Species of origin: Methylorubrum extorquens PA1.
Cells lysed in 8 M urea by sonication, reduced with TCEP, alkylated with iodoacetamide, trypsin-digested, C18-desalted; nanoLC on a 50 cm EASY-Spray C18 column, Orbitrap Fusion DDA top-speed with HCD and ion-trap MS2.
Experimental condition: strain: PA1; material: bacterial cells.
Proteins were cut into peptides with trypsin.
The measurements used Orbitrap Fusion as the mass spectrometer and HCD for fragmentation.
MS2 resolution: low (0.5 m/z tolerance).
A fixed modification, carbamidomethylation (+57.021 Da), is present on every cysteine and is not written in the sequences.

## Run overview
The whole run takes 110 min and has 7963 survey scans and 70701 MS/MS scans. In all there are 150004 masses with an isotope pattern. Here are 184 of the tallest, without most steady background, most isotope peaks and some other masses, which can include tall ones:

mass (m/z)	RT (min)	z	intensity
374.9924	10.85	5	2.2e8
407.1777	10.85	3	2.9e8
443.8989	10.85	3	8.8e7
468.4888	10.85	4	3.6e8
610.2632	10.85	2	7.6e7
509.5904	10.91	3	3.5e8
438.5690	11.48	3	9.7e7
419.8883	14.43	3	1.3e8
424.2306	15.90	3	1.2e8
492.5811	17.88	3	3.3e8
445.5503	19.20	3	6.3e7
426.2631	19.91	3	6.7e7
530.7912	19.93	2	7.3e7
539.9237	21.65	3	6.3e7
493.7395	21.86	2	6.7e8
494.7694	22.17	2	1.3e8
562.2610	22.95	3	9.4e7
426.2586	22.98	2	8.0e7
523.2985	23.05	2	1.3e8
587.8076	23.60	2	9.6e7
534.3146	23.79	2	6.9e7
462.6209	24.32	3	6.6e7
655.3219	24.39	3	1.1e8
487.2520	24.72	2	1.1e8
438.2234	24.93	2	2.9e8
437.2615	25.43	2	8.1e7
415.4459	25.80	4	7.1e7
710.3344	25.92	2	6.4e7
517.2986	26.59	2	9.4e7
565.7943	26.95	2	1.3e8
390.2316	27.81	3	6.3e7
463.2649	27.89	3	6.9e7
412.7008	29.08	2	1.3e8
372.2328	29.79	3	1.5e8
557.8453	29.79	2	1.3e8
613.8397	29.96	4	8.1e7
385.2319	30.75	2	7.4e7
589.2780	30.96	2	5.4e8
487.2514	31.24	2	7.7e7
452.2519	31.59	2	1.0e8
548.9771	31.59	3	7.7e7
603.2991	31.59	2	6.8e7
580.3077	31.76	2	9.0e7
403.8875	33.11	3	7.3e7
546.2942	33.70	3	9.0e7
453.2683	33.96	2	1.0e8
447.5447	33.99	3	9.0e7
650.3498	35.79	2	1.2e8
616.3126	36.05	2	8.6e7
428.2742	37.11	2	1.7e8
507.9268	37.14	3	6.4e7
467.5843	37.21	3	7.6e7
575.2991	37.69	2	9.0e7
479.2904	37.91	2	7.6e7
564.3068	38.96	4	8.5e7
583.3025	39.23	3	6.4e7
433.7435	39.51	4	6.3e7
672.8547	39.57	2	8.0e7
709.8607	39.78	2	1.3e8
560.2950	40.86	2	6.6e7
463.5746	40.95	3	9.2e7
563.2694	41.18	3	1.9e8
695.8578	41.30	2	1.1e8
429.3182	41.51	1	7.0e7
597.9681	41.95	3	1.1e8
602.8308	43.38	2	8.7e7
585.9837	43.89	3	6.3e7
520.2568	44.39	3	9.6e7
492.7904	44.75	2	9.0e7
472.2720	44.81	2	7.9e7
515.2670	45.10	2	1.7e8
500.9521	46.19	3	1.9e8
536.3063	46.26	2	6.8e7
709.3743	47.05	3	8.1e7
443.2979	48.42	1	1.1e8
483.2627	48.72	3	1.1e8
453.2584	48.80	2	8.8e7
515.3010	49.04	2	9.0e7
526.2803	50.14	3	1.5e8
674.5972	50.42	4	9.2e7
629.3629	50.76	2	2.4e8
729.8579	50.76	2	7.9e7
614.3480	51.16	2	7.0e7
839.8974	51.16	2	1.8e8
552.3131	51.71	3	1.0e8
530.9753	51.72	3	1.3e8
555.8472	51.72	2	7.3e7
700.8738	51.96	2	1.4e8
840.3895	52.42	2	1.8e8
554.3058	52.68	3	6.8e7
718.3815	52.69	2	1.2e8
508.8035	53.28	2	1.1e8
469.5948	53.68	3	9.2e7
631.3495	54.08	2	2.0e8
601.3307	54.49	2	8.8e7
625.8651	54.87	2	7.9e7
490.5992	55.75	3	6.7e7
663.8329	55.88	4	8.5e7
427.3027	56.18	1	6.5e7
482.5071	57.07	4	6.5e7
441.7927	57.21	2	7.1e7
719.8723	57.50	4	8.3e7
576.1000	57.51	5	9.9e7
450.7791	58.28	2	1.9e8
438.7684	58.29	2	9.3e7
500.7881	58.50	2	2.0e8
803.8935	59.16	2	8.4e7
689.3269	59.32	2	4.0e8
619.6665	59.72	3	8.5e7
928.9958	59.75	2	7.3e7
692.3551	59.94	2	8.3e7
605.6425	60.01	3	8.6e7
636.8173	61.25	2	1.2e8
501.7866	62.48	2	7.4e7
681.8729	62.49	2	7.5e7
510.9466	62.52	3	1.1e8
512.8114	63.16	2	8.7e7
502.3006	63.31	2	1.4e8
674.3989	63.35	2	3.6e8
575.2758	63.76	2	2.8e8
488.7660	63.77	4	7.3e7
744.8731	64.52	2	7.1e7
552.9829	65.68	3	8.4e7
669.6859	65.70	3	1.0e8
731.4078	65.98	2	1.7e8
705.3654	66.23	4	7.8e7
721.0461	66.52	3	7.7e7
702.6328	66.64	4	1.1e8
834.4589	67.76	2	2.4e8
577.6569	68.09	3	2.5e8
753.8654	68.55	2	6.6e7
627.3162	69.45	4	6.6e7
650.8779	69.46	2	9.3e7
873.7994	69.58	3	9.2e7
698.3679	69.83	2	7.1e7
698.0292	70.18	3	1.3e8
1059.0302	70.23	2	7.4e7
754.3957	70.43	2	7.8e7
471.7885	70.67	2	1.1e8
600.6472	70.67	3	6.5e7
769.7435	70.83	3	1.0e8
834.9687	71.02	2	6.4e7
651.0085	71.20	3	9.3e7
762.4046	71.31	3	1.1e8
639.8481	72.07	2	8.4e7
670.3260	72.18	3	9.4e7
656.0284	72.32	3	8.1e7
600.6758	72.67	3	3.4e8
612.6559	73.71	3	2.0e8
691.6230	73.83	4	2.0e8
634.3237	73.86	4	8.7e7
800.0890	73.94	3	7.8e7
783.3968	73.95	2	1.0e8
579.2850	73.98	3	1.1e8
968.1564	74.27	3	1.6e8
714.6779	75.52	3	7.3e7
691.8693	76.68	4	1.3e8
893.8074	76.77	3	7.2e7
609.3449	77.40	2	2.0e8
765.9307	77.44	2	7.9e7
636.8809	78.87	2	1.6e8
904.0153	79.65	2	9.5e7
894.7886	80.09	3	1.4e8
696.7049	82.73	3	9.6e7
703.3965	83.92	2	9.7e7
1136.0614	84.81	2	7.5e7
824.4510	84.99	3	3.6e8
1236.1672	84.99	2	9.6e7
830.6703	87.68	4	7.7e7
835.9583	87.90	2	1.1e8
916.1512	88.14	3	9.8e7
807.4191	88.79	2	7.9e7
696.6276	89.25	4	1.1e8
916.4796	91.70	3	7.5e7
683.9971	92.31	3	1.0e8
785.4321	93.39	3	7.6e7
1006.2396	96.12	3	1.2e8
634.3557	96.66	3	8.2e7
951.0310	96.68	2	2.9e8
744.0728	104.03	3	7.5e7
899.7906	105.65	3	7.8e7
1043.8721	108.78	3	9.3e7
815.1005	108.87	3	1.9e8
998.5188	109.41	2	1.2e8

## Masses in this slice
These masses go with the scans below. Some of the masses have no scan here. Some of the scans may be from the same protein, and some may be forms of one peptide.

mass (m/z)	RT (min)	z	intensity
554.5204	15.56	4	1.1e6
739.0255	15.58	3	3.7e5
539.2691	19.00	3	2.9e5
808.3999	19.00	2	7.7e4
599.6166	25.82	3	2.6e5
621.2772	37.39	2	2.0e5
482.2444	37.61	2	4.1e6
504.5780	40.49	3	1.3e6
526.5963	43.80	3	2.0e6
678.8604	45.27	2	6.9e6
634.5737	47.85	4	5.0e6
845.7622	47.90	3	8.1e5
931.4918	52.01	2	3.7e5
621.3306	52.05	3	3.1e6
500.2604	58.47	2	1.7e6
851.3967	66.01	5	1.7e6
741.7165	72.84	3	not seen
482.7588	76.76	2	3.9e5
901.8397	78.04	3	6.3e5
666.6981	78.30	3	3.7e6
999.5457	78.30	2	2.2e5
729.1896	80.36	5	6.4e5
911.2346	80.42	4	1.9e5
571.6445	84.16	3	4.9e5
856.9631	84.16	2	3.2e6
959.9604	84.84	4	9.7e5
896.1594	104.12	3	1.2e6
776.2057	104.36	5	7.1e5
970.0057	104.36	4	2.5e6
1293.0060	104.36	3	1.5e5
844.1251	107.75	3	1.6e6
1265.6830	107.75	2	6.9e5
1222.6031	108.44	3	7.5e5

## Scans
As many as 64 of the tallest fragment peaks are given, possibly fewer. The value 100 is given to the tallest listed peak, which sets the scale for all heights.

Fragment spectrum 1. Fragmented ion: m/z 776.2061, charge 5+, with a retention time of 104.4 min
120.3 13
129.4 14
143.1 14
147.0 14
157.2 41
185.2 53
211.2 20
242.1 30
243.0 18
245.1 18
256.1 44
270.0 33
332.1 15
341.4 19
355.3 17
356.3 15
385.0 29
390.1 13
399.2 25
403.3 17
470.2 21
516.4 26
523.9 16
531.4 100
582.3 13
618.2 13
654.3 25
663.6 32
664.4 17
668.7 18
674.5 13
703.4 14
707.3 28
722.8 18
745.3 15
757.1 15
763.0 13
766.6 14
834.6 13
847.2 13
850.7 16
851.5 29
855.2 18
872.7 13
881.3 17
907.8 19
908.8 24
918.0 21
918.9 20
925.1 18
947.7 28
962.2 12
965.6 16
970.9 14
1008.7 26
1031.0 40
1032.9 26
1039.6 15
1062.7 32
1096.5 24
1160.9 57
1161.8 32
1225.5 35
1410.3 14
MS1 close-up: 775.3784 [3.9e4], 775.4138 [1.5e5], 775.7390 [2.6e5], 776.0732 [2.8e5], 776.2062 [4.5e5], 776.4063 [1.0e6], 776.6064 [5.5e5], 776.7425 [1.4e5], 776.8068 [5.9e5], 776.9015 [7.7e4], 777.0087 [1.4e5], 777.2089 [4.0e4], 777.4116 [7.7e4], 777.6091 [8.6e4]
Possible identities: {"IAALEGGTAALAVASGHAAEFLTLHALMQPGDEFIAANK": 0.90}
Fragment annotation:
y10^2 531.4
b2 185.2
b3 256.1
a2 157.2
y6 663.6
y5 516.4
a4 341.4
y4 403.3
y3 332.1
b12 1039.6
y28^3 970.9
y1 147.0
b9-H2O 766.6
b20-H2O^2 872.7
imm F 120.3

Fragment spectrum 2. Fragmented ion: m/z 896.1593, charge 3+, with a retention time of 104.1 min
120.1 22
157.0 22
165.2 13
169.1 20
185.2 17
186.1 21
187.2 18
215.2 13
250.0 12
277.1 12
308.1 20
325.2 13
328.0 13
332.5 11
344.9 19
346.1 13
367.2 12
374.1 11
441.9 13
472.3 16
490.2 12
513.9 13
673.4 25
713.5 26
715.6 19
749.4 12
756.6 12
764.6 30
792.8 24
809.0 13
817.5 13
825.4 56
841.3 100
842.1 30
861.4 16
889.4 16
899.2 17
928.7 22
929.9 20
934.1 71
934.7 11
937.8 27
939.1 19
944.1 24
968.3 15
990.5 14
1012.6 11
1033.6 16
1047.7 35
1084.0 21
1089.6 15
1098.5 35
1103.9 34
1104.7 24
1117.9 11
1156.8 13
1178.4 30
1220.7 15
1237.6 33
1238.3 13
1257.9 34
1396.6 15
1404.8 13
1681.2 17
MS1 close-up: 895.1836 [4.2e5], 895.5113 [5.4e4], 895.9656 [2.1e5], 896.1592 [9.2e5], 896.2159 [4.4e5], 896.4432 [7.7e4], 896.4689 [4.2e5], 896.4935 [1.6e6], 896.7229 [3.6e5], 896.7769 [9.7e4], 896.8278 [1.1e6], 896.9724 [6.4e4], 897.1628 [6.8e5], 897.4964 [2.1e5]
Possible identities: {"AIFCESIANPGGVITDIAALSVIAKR": 0.90}
Fragment annotation:
y17^2 841.3
y22^2 1098.5
y12 1257.9
b10 1103.9
y23^2 1178.4
y6 673.4
b10 iso1 1104.7
y16^2 792.8
imm F 120.1
y9 928.7
b14^2 715.6
b2 185.2
y17 1681.2
y21^2 1033.6
y20^2 990.5
y11 1156.8
y3 374.1

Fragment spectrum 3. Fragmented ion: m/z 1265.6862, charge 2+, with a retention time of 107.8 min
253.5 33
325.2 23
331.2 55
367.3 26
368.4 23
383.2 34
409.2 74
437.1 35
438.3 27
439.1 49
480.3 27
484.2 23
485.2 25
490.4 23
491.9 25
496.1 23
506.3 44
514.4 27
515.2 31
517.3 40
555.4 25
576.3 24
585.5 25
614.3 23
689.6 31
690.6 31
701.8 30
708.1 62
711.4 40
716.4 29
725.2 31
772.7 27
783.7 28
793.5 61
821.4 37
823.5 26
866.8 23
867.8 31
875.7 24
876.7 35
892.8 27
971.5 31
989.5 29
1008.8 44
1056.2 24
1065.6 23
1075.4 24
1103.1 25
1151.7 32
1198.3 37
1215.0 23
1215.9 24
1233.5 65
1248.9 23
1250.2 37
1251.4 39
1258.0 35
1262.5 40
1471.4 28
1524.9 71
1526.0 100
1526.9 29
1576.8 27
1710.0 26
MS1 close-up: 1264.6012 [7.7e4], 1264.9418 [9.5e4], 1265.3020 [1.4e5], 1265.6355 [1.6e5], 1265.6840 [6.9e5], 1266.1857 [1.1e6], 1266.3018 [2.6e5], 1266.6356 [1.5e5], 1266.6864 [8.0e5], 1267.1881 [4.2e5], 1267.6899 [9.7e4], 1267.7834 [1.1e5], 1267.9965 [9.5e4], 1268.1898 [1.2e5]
Possible identities: {"AIFCESIANPGGVITDIAALSVIAK": 0.90}
Fragment annotation:
y16 1524.9
y3 331.2
y5 517.3
b7 821.4
b9-NH3 989.5
y18 1710.0

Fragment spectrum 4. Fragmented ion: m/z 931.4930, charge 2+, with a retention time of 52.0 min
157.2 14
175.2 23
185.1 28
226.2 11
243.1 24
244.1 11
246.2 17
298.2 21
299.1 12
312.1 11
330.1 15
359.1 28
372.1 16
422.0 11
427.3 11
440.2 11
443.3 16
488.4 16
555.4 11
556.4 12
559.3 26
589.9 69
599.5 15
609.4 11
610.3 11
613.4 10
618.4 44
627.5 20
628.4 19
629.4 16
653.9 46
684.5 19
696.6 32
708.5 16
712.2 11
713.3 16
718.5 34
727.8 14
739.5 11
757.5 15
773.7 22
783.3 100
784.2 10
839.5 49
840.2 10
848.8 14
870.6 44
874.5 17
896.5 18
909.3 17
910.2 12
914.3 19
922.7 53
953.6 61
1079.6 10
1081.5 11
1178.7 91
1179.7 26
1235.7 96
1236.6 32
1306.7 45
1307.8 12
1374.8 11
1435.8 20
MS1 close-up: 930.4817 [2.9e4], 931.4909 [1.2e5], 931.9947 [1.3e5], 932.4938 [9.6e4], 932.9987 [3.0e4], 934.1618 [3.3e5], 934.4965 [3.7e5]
Possible identities: {"ALLEEAGPQGLSHAEIAR": 0.99}
Fragment annotation:
y7 783.3
y12 1235.7
y11 1178.7
y11^2 589.9
y9 953.6
prec-H2O^2 922.7
y16^2 839.5
y13^2 653.9
y13 1306.7
y12^2 618.4
y14^2 718.5
y12 iso1 1236.6
y6 696.6
b2 185.1
y3 359.1
y5 559.3
y11 iso1 1179.7
y1 175.2
b3 298.2
b6 627.5
y14 1435.8
b7 684.5
y8 896.5
y2 246.2
y4 488.4
a6 599.5
a2 or y1-H2O 157.2
y13 iso1 1307.8
b5 556.4
b4 427.3
y10 1081.5
b6-H2O 609.4
b14 1374.8
b11 1079.6
y7 iso1 784.2

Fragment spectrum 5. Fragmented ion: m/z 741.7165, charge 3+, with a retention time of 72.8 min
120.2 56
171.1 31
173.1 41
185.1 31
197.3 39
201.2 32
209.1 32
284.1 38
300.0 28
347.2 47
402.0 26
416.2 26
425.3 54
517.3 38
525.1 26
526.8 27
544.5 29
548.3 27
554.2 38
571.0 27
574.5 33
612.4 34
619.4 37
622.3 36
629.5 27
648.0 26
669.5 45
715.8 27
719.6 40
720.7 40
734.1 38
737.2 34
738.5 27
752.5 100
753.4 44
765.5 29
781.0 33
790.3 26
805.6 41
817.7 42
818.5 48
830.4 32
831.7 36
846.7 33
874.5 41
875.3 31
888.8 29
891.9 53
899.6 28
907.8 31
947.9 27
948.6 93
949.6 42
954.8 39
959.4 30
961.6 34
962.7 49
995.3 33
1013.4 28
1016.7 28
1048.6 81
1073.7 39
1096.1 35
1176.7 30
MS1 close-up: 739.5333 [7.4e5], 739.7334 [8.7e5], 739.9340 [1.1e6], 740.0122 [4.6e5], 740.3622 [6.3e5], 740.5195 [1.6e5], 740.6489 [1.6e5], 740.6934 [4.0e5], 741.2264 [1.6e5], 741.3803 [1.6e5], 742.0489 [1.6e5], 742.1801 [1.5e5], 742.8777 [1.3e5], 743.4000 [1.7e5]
Possible identities: {"HAPWLFPVVGASSGGSVQVDGR": 0.99}
Fragment annotation:
b6 752.5
b8 948.6
y11 1048.6
imm F 120.2
b7^2 425.3
y3 347.2
b6 iso1 753.4
b8 iso1 949.6
y9 874.5
y10 961.6
y5 574.5
y13 1176.7
y19^2 959.4
y14-H2O^2 629.5
y11^2 525.1

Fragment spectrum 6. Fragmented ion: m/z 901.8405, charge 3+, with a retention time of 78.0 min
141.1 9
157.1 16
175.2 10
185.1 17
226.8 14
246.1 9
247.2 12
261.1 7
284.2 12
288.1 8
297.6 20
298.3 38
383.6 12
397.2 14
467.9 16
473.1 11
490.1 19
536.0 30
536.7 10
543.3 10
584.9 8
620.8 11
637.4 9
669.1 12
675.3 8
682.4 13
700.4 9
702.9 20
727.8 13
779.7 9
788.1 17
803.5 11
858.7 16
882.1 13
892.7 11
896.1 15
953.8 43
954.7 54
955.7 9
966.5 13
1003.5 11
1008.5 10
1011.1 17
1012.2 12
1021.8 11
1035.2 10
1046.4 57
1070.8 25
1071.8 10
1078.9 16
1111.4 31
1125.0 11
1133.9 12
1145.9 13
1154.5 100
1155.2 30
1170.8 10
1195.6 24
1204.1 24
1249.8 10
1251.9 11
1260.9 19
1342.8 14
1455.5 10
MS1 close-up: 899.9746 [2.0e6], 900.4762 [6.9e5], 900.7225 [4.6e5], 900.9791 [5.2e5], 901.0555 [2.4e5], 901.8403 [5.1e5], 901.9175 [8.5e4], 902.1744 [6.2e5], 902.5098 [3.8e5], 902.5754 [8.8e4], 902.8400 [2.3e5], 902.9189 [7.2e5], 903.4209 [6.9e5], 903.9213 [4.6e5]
Possible identities: {"ALLVSEALRPQAPEGTPAVTTEALLR": 0.90}
Fragment annotation:
y22^2 1154.5
y20^2 1046.4
b9 953.8
b3 298.3
y10^2 536.0
y10 1070.8
y23^2 1204.1
b2 185.1
a2 or y1-H2O 157.1
prec-H2O^3 896.1
b4 397.2
y14^2 727.8
y7 803.5
b18-H2O^2 892.7
b12 1249.8
y10 iso1 1071.8
y1 175.2
y2 288.1

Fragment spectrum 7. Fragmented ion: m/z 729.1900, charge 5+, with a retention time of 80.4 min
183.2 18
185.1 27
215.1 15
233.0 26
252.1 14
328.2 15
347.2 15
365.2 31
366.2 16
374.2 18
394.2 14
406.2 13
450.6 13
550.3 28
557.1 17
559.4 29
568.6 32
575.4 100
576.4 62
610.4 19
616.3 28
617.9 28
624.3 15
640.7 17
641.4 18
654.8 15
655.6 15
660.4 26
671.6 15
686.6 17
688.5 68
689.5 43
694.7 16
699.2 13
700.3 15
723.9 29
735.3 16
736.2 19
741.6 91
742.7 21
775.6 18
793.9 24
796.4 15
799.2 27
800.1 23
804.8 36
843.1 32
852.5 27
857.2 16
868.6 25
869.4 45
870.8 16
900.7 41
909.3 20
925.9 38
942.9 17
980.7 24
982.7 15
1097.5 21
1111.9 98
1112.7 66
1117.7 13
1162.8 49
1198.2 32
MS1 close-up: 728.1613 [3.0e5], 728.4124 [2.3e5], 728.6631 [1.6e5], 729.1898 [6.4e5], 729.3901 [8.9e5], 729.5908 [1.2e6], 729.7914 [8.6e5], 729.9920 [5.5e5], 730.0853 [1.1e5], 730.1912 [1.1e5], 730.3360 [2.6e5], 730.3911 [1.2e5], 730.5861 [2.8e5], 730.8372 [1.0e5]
Possible identities: {"HNIPLIVDNTMATPYLIKPFEHGADIVVHSATK": 0.99}
Fragment annotation:
b5 575.4
y20^2 1111.9
y7 or y20^3 741.6
b6 688.5
y15^2 804.8
b3 365.2
b10^2 559.4
y12^2 617.9
b12^2 or a6 660.4
y16^2 868.6
y11 1097.5
b3^2 183.2
b3-H2O 347.2
b7^2 394.2
b2 252.1
y4 406.2
b10 1117.7

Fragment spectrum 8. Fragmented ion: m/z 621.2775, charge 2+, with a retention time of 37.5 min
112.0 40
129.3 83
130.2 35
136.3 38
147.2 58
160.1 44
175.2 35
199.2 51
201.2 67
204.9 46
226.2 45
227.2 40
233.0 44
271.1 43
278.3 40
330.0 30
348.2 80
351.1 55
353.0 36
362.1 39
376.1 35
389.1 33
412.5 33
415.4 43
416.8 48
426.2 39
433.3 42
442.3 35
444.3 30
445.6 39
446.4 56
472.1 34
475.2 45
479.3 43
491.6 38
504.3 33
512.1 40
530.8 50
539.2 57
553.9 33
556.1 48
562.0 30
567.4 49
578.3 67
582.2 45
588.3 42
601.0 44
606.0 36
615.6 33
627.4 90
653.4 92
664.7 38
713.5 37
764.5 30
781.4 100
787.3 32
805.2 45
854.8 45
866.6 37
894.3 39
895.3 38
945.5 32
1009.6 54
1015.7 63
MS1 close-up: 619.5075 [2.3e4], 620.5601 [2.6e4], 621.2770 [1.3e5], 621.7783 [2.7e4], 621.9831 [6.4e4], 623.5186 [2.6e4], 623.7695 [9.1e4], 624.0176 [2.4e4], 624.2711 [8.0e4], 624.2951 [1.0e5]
Possible identities: {"MTDLQAEYDR": 0.99}
Fragment annotation:
y6 781.4
y5 653.4
b3 348.2
y8 1009.6
y4 582.2
y1 175.2
b4-NH3 444.3
y6-NH3 764.5

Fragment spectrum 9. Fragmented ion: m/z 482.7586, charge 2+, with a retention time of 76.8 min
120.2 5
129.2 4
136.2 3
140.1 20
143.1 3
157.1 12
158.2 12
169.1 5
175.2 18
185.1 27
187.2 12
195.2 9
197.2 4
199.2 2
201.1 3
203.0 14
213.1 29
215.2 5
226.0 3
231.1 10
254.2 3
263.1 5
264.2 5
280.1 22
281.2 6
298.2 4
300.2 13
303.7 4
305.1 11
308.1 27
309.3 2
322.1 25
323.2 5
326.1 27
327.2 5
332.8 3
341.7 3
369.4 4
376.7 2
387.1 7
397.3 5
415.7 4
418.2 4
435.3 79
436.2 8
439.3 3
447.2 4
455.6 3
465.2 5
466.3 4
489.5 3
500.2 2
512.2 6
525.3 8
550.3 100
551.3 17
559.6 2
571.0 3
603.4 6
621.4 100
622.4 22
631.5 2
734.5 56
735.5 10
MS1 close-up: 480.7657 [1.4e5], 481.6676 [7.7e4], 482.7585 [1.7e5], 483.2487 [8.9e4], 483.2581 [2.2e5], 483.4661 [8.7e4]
Possible identities: {"ETLADLFR": 0.99}
Fragment annotation:
y4 550.3
y5 621.4
y3 435.3
y6 734.5
b2-H2O 213.1
b3-H2O 326.1
y2 322.1
y5 iso1 622.4
y1 175.2
y4 iso1 551.3
a2 203.0
y1-NH3 158.2
y1-H2O 157.1
y2-NH3 305.1
y6 iso1 735.5
b2 231.1
y3 iso1 436.2
y5-H2O 603.4
b5-H2O 512.2
b4-H2O 397.3
imm F 120.2

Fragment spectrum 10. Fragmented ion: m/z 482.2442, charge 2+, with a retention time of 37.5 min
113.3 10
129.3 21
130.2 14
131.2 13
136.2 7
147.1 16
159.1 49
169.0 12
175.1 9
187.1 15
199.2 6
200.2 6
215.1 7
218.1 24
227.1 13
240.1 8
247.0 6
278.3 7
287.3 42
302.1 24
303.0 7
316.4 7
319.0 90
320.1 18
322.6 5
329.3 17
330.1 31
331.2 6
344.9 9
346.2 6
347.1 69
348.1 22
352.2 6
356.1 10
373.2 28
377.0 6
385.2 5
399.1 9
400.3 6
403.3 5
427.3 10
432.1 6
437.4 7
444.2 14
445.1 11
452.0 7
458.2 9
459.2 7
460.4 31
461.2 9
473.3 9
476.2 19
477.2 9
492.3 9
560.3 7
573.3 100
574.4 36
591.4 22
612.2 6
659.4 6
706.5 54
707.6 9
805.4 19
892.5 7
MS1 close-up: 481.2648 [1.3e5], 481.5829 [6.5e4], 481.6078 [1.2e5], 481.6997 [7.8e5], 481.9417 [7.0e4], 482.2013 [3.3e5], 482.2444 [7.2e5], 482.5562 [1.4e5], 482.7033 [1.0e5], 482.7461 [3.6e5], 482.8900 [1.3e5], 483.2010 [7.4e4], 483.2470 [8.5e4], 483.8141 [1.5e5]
Possible identities: {"ASVDVDMVK": 0.99}
Fragment annotation:
y6 706.5
b2 159.1
y5-H2O^2 287.3
b4 373.2
y5 591.4
y7 805.4
y1 147.1
y6 iso1 707.6
y4 492.3
y6-H2O^2 344.9
prec-H2O^2 473.3
b3-H2O 240.1
y8 892.5
y7^2 403.3

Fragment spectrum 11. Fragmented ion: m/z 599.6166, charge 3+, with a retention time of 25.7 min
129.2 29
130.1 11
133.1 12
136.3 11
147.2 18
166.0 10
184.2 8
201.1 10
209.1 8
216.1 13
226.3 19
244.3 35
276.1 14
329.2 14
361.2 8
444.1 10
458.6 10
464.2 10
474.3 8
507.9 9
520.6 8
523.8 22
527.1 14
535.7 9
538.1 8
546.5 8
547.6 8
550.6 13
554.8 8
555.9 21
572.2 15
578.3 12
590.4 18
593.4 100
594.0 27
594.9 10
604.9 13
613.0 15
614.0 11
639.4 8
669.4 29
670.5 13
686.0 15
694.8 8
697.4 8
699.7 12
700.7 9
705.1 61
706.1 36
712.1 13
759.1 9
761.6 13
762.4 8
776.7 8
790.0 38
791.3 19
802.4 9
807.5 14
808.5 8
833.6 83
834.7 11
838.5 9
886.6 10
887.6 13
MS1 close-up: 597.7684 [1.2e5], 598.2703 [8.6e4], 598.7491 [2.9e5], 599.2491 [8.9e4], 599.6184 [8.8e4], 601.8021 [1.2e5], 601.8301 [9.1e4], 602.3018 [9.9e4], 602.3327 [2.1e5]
Possible identities: {"MSGLAEVGRHDEGPGER": 0.99}
Fragment annotation:
y16^2 833.6
y13^2 705.1
y15^2 790.0
y12^2 669.4
y9^2 or y15^3 527.1
b3 276.1
y14^2 761.6
y11^2 604.9
b2-H2O 201.1
y3 361.2
y10-H2O^2 546.5

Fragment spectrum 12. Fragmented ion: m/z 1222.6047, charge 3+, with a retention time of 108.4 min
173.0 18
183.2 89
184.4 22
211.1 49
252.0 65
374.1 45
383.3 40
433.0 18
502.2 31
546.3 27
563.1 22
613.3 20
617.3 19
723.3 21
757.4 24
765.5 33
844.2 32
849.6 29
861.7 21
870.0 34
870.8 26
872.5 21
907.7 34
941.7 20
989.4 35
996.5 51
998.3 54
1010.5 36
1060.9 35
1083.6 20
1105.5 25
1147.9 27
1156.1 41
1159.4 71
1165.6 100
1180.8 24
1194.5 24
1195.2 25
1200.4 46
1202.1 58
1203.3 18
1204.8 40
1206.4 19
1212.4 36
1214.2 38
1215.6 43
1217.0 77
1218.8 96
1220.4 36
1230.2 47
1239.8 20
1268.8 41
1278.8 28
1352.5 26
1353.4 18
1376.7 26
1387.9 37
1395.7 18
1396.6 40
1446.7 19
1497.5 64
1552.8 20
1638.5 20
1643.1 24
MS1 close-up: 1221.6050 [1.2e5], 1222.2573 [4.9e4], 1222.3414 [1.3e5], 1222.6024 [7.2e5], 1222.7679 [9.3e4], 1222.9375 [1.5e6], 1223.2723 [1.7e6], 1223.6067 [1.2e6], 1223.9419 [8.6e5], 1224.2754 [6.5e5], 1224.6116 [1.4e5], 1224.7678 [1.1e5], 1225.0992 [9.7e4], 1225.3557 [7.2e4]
Possible identities: {"ATPIYQTTSFVFDDVDHAASLFGLQAFGNIYTR": 0.90}
Fragment annotation:
y31^3 or y10-NH3 1165.6
prec-H2O^3 1217.0
y27^3 998.3
b4 383.3
b22^2 1214.2
y23^2 1278.8
b5 546.3
y24^2 1352.5
b7-H2O 757.4
y6 723.3
y8 941.7
y11 1239.8
y26^2 1446.7
b2 173.0
y25^2 1395.7

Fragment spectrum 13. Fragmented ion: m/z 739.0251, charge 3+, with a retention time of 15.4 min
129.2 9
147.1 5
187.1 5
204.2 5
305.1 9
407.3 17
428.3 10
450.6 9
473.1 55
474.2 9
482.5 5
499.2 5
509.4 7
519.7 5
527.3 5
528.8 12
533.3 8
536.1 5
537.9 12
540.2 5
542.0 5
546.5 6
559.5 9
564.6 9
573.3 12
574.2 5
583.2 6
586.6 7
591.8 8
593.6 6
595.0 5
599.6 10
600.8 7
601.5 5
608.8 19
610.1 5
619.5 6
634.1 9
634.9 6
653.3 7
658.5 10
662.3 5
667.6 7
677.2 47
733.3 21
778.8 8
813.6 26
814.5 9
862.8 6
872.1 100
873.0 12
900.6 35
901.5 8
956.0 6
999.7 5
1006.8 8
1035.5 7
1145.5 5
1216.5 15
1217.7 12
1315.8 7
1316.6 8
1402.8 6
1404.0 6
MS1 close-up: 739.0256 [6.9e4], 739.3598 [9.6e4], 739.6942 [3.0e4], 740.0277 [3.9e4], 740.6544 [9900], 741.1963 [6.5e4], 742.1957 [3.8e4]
Possible identities: {"ADEQRDQSSGAAVSPKDPATGK": 0.99}
Fragment annotation:
b17^2 872.1
y5 473.1
y20^3 677.2
y9 900.6
y8 813.6
prec-H2O^3 733.3
b12^2 608.8
y8^2 407.3
b12 1216.5
b11^2 573.3
b10^2 537.9
b12 iso1 1217.7
y13^2 or b12-H2O^2 599.6
b13^2 658.5
y3 305.1
y5 iso1 474.2
y19^3 634.1
y1-H2O 129.2
b11-H2O^2 or b11-NH3^2 564.6
y9^2 450.6
b20^2 1006.8
y9 iso1 901.5
b9^2 509.4
b13 1315.8
b19^2 956.0
b5-NH3 583.2
b14 1402.8
b11 1145.5
y2 204.2
y10 999.7
y11^2 536.1
y1 147.1

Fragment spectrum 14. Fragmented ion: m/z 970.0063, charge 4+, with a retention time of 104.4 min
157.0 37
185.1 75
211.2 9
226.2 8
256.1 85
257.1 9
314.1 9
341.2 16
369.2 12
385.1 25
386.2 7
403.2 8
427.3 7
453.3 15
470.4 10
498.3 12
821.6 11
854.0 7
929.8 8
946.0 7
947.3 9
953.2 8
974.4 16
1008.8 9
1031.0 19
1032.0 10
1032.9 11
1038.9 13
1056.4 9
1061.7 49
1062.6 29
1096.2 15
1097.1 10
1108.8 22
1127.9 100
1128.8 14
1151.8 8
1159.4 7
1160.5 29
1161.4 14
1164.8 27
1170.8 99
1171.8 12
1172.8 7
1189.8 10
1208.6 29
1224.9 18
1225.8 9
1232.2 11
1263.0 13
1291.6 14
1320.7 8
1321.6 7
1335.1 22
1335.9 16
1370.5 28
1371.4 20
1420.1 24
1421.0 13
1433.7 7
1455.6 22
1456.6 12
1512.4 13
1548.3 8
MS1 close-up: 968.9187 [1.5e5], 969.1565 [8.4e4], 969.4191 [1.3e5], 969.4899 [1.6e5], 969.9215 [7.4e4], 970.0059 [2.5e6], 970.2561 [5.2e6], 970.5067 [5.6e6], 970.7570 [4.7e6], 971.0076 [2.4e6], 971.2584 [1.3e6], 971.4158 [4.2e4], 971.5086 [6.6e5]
The same neutral mass as scan 1, in a different charge state and at about the same time. The peaks in common include that scan's b2, b3 and y4.
Possible identities: {"IAALEGGTAALAVASGHAAEFLTLHALMQPGDEFIAANK": 0.90}
Fragment annotation:
b3 256.1
b2 185.1
y10 1061.7
a2 157.0
y10 iso1 1062.6
y26^2 1370.5
y4-H2O 385.1
y27^2 1420.1
y28^2 1455.6
y25^2 1335.1
a4 341.2
y24^2 1291.6
y23^2 1263.0
b4 369.2
b5 498.3
y15^2 821.6
y11 1189.8
a5 470.4
y3-H2O 314.1
y12 1320.7
y4 403.2
b21-H2O^2 946.0
y12 iso1 1321.6
y13 1433.7

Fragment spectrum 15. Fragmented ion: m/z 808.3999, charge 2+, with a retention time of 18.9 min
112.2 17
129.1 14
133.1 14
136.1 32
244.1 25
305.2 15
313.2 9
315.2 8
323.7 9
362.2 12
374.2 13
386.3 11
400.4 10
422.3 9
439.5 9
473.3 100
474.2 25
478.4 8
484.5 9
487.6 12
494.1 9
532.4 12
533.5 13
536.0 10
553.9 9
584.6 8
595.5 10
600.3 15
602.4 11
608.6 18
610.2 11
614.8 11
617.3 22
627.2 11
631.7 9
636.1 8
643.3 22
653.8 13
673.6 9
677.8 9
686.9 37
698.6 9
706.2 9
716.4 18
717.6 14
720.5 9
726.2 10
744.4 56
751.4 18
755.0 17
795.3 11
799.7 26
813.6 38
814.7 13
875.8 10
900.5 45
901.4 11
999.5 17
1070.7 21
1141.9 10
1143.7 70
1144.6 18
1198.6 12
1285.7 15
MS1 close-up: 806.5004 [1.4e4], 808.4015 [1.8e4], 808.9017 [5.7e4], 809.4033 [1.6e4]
Against scan 13, this peptide measures about 599.27 Da lighter. The peaks in common include scan 13's y3, y5, y8, y9, y10 and y11^2. Moved by the same mass: that scan's b12 to 617.3 (b7 here).
Possible identities: {"DQSSGAAVSPKDPATGK": 0.99}
Fragment annotation:
y5 473.3
b12 1143.7
y9 900.5
y8 813.6
y15^2 686.9
prec-H2O^2 799.7
b2 244.1
y5 iso1 474.2
b7 617.3
y11 1070.7
b12 iso1 1144.6
y7 716.4
y10 999.5
b7-NH3 600.3
y14 1285.7
y3 305.2
y1-H2O 129.1
y8 iso1 814.7
y13 1198.6
y9 iso1 901.4
y11^2 536.0
b3-H2O 313.2

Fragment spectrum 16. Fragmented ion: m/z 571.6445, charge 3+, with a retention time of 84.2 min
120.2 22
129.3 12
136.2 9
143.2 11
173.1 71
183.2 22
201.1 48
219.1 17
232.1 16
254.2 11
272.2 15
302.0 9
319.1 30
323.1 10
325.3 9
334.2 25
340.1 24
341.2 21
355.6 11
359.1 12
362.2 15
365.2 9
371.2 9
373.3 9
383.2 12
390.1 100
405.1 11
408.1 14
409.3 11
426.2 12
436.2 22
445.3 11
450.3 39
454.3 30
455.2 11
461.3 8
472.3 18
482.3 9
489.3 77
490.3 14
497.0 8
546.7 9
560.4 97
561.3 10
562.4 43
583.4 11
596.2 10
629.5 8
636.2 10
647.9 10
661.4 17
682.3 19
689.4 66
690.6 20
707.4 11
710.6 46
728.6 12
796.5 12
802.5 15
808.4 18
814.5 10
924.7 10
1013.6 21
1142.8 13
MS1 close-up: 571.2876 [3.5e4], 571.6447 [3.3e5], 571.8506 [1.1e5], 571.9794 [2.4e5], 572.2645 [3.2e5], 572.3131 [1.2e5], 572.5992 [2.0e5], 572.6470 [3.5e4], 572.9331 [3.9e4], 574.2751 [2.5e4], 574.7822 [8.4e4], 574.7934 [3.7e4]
Possible identities: {"SLASIVEGGPLEAVASGR": 0.99}
Fragment annotation:
y4 390.1
y6 560.4
y5 489.3
a2 173.1
y7 689.4
b2 201.1
y9^2 450.3
b5-H2O 454.3
y3 319.1
y11 1013.6
y7 iso1 690.6
b5 472.3
y2 232.1
b3 272.2
y8 802.5
y5 iso1 490.3
b4 359.1
b3-H2O 254.2
b5-H2O iso1 455.2
b9 814.5
y6 iso1 561.3

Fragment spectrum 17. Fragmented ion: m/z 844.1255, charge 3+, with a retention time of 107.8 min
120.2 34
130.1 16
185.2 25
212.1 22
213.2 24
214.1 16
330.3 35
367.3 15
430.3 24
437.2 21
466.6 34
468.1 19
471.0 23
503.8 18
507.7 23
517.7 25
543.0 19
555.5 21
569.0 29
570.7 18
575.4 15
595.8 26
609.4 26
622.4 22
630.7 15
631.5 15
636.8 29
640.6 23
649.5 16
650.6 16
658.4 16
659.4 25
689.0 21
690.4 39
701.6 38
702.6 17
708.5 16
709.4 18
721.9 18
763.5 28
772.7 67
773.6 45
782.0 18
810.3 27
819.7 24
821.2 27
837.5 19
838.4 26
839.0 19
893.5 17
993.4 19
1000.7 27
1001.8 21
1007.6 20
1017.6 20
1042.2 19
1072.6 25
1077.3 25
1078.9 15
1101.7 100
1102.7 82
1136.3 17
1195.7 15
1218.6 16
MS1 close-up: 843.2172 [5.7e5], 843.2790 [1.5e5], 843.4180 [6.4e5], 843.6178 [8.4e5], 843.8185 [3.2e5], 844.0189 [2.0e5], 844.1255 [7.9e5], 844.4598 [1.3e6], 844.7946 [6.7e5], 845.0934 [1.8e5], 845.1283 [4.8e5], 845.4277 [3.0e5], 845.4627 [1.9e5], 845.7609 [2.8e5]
Against scan 2, the neutral mass is about 156.10 Da lighter. Shared peaks include that scan's b2. Shifted by that mass: scan 2's y9 to 772.7 (y8 here), y11 to 1000.7 (y10 here), y12 to 1101.7 (y11 here).
Possible identities: {"AIFCESIANPGGVITDIAALSVIAK": 0.90}
Fragment annotation:
y11 1101.7
y11 iso1 1102.7
y8 772.7
b6-H2O 690.4
y7 701.6
imm F 120.2
y10 1000.7
b12^2 609.4
prec-H2O^3 838.4
b2 185.2
y4 430.3
y10 iso1 1001.8
b20^2 1007.6
b21-H2O^2 1042.2
y7 iso1 702.6
y1-NH3 130.1
b6 708.5
y6 630.7

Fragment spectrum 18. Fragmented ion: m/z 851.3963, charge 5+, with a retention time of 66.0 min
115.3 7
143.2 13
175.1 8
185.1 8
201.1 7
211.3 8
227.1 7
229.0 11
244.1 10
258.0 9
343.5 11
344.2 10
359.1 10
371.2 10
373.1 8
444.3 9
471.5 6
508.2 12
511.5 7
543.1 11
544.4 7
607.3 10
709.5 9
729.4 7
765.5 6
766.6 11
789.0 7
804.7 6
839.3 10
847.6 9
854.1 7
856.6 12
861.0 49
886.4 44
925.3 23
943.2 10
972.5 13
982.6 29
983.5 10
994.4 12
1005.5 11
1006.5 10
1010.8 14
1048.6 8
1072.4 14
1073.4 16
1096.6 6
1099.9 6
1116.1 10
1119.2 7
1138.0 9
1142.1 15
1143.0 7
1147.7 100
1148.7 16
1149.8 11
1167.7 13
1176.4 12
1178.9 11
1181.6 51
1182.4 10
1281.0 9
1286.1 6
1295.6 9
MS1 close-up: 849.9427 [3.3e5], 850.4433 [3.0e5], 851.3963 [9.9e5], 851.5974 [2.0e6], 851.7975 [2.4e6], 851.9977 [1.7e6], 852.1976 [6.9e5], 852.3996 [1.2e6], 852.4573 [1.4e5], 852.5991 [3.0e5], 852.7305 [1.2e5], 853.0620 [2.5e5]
Possible identities: no confident match

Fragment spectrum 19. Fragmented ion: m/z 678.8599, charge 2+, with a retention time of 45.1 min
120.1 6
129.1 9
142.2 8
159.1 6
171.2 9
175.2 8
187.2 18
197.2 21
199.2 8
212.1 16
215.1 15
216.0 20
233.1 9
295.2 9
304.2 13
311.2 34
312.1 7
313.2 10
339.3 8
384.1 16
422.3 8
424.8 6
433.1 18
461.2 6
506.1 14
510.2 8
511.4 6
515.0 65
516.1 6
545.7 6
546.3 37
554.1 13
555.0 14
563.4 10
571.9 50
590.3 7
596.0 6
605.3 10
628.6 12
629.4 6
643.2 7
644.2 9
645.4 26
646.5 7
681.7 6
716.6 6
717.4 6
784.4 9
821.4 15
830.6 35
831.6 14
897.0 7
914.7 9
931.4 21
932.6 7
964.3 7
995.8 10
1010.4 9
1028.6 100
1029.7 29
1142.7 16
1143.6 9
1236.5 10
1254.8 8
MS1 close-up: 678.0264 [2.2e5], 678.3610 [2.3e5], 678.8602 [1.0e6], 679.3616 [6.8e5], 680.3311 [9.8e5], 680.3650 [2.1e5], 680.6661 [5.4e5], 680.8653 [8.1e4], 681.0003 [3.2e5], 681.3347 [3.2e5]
Possible identities: {"ITNPTNAVLEER": 0.99}
Fragment annotation:
y9 1028.6
y9^2 515.0
y10^2 571.9
y4 546.3
y7 830.6
b3-H2O 311.2
y9 iso1 1029.7
y5 645.4
b2-H2O 197.2
y8 931.4
y3 433.1
a2 187.2
y10 1142.7
b2 215.1
y7 iso1 831.6
y2 304.2
y10 iso1 1143.6
y1 175.2
b5-NH3 510.2
y8 iso1 932.6
y5 iso1 646.5
y6 716.6

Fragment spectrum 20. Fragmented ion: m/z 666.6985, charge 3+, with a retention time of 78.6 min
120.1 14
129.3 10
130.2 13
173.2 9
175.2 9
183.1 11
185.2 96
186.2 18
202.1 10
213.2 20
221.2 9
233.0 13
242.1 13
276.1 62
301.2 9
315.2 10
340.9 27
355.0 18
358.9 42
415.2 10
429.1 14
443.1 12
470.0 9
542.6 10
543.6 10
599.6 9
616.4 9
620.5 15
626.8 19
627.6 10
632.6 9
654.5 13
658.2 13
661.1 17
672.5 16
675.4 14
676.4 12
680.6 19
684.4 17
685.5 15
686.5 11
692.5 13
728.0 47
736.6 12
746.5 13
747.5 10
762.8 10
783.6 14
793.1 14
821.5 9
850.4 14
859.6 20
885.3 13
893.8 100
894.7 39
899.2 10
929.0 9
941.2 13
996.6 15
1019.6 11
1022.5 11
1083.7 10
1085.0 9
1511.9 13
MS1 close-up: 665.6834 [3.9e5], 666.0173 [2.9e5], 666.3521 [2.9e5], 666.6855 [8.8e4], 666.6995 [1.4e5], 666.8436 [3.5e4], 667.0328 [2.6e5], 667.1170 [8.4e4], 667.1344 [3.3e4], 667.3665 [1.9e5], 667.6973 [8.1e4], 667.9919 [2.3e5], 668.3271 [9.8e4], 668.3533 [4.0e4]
Possible identities: {"LVSNLQLFSHLANIGDTR": 0.99}
Fragment annotation:
y16^2 893.8
a2 185.2
y2 276.1
y8 859.6
b2 213.2
b11^2 626.8
prec-H2O^3 661.1
y12^2 672.5
y9 996.6
y14^2 793.1
imm F 120.1
y6 675.4
y15^2 850.4
y7 746.5
y13^2 736.6
y10^2 542.6
y10 1083.7
y1 175.2

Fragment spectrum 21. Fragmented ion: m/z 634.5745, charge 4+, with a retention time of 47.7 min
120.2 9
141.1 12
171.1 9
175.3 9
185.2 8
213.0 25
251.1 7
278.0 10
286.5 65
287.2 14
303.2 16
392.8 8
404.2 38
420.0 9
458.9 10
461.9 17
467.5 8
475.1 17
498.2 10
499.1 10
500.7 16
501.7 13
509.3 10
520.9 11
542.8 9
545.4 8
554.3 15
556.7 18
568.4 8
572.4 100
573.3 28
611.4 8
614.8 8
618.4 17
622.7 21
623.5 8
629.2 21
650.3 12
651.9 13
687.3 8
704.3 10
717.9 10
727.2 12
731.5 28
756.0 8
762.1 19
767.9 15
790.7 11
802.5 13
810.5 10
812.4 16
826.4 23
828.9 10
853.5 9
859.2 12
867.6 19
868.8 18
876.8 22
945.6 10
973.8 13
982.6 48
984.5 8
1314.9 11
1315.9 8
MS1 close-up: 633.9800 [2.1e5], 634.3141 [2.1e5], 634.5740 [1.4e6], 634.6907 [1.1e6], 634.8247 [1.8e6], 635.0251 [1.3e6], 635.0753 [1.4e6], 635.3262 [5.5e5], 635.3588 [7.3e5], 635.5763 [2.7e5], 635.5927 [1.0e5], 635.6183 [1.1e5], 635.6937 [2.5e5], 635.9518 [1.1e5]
Possible identities: {"TDRQPGFNTLAIHAGATPDPATGAR": 0.99}
Fragment annotation:
y6 572.4
y6^2 286.5
b19^2 982.6
y4 404.2
y6 iso1 573.3
y18^2 or b17-H2O^2 867.6
b14^2 762.1
y5 475.1
y24^3 812.4
y3 303.2
y6-H2O 554.3
b7 802.5
b15^2 790.7
y17^2 810.5
b8^2 458.9
b9^2 509.3
y12^2 542.8
imm F 120.2
y7 687.3
y8^2 392.8
y13^2 611.4
b4^2 251.1

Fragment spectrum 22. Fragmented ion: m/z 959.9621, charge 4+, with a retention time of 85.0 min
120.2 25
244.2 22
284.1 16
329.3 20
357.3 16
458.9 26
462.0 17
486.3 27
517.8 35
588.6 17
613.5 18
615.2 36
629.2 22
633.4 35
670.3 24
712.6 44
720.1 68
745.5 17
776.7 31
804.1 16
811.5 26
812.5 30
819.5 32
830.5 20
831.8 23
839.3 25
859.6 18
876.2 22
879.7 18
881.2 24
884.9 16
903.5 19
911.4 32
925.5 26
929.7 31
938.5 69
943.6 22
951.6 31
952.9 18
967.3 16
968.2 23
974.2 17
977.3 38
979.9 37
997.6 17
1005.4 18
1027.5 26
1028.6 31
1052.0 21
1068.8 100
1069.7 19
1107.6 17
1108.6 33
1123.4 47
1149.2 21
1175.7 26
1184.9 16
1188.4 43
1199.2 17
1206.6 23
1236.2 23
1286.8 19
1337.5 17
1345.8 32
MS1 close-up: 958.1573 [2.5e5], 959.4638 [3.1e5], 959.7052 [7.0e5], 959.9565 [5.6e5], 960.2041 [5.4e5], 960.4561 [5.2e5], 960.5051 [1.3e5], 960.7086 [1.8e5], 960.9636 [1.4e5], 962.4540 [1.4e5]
Possible identities: none found

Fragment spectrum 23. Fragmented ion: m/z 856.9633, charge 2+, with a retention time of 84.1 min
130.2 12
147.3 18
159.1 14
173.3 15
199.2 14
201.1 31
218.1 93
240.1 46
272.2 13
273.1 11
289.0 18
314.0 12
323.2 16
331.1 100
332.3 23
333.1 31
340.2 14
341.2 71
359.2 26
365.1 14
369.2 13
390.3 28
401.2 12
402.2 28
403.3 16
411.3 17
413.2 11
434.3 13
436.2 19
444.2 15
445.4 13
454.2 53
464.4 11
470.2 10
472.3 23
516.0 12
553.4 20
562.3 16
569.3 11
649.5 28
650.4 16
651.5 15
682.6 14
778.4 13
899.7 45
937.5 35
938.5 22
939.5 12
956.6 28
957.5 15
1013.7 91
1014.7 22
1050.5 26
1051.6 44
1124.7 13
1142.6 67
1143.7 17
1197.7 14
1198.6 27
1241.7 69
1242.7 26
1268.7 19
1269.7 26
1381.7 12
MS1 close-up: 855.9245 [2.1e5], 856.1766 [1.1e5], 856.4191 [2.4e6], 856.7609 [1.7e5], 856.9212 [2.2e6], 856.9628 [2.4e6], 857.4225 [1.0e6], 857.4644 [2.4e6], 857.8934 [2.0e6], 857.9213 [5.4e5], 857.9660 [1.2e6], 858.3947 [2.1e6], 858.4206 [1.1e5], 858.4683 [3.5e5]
The same neutral mass as scan 16, at another charge and at about the same time. Shared peaks include that scan's b2, b3, b4, y4 and y11.
Possible identities: {"SLASIVEGGPLEAVASGR": 0.99}
Fragment annotation:
y11 1013.7
b4-H2O 341.2
y13 1241.7
y12 1142.6
y9 899.7
b2 201.1
y4 390.3
y10 956.6
y13 iso1 1242.7
b4 359.2
b5 or y5-NH3 472.3
y11 iso1 1014.7
b6-H2O 553.4
y12 iso1 1143.7
a2 173.3
y10 iso1 957.5
b3 272.2

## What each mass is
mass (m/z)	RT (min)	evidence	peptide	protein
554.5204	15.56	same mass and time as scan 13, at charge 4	ADEQRDQSSGAAVSPKDPATGK	Uncharacterized protein (A0A1P8QPY1)
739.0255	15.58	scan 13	ADEQRDQSSGAAVSPKDPATGK	Uncharacterized protein (A0A1P8QPY1)
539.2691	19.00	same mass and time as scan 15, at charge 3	DQSSGAAVSPKDPATGK	Uncharacterized protein (A0A1P8QPY1)
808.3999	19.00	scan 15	DQSSGAAVSPKDPATGK	Uncharacterized protein (A0A1P8QPY1)
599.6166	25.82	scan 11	MSGLAEVGRHDEGPGER	Amino acid adenylation domain-containing protein (A0AAX3WCI5)
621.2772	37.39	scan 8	MTDLQAEYDR	Uncharacterized protein (A0A2N9AJ76)
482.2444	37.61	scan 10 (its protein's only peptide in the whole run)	ASVDVDMVK	Metallothionein (A0A1S1P269) (rests on one peptide)
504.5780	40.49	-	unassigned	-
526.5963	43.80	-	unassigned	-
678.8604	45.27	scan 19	ITNPTNAVLEER	O-acetylhomoserine/O-acetylserine sulfhydrylase (B7KPL7)
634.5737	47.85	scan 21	TDRQPGFNTLAIHAGATPDPATGAR	O-acetylhomoserine/O-acetylserine sulfhydrylase (B7KPL7)
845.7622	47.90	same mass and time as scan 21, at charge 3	TDRQPGFNTLAIHAGATPDPATGAR	O-acetylhomoserine/O-acetylserine sulfhydrylase (B7KPL7)
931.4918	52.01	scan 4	ALLEEAGPQGLSHAEIAR	Uncharacterized protein (A0A2N9AJ76)
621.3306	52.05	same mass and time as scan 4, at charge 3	ALLEEAGPQGLSHAEIAR	Uncharacterized protein (A0A2N9AJ76)
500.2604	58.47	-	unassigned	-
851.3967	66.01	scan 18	unassigned	-
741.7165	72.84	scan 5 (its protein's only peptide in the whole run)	HAPWLFPVVGASSGGSVQVDGR	Aldose 1-epimerase (A0A2N9ARE4) (rests on one peptide)
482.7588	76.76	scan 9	ETLADLFR	Amino acid adenylation domain-containing protein (A0AAX3WCI5)
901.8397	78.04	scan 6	ALLVSEALRPQAPEGTPAVTTEALLR	Amino acid adenylation domain-containing protein (A0AAX3WCI5)
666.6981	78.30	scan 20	LVSNLQLFSHLANIGDTR	O-acetylhomoserine/O-acetylserine sulfhydrylase (B7KPL7)
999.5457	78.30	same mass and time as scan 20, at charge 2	LVSNLQLFSHLANIGDTR	O-acetylhomoserine/O-acetylserine sulfhydrylase (B7KPL7)
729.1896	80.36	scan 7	HNIPLIVDNTMATPYLIKPFEHGADIVVHSATK	O-acetylhomoserine/O-acetylserine sulfhydrylase (B7KPL7)
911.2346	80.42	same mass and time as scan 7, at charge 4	HNIPLIVDNTMATPYLIKPFEHGADIVVHSATK	O-acetylhomoserine/O-acetylserine sulfhydrylase (B7KPL7)
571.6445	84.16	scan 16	SLASIVEGGPLEAVASGR	Uncharacterized protein (A0A2N9AJ76)
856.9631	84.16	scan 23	SLASIVEGGPLEAVASGR	Uncharacterized protein (A0A2N9AJ76)
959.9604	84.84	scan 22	unassigned	-
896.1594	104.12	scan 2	AIFCESIANPGGVITDIAALSVIAKR	O-acetylhomoserine/O-acetylserine sulfhydrylase (B7KPL7)
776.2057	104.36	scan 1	IAALEGGTAALAVASGHAAEFLTLHALMQPGDEFIAANK	O-acetylhomoserine/O-acetylserine sulfhydrylase (B7KPL7)
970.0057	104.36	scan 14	IAALEGGTAALAVASGHAAEFLTLHALMQPGDEFIAANK	O-acetylhomoserine/O-acetylserine sulfhydrylase (B7KPL7)
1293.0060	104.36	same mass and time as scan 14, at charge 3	IAALEGGTAALAVASGHAAEFLTLHALMQPGDEFIAANK	O-acetylhomoserine/O-acetylserine sulfhydrylase (B7KPL7)
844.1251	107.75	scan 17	AIFCESIANPGGVITDIAALSVIAK	O-acetylhomoserine/O-acetylserine sulfhydrylase (B7KPL7)
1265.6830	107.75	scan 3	AIFCESIANPGGVITDIAALSVIAK	O-acetylhomoserine/O-acetylserine sulfhydrylase (B7KPL7)
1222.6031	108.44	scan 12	ATPIYQTTSFVFDDVDHAASLFGLQAFGNIYTR	O-acetylhomoserine/O-acetylserine sulfhydrylase (B7KPL7)

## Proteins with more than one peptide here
- Scans 1, 2, 3, 7, 12, 14, 17, 19, 20 and 21: 8 peptides of O-acetylhomoserine/O-acetylserine sulfhydrylase (Mchl_2764, B7KPL7, Methylorubrum extorquens). These scans cover residues 2-110, 151-209 and 358-375 of its 426 residues.
- Scans 4, 8, 16 and 23: 3 peptides of Uncharacterized protein (TK0001_0789, A0A2N9AJ76, Methylorubrum extorquens). These scans cover residues 18-27, 41-58 and 93-110 of its 173 residues.
- Scans 6, 9 and 11: 3 peptides of Amino acid adenylation domain-containing protein (KEC54_22370, A0AAX3WCI5, Methylorubrum extorquens). These scans cover residues 1-17, 36-43 and 144-169 of its 1360 residues.
- Scans 13 and 15: 2 peptides of Uncharacterized protein (KEC54_22050, A0A1P8QPY1, Methylorubrum extorquens). These scans cover residues 2-23 of its 61 residues.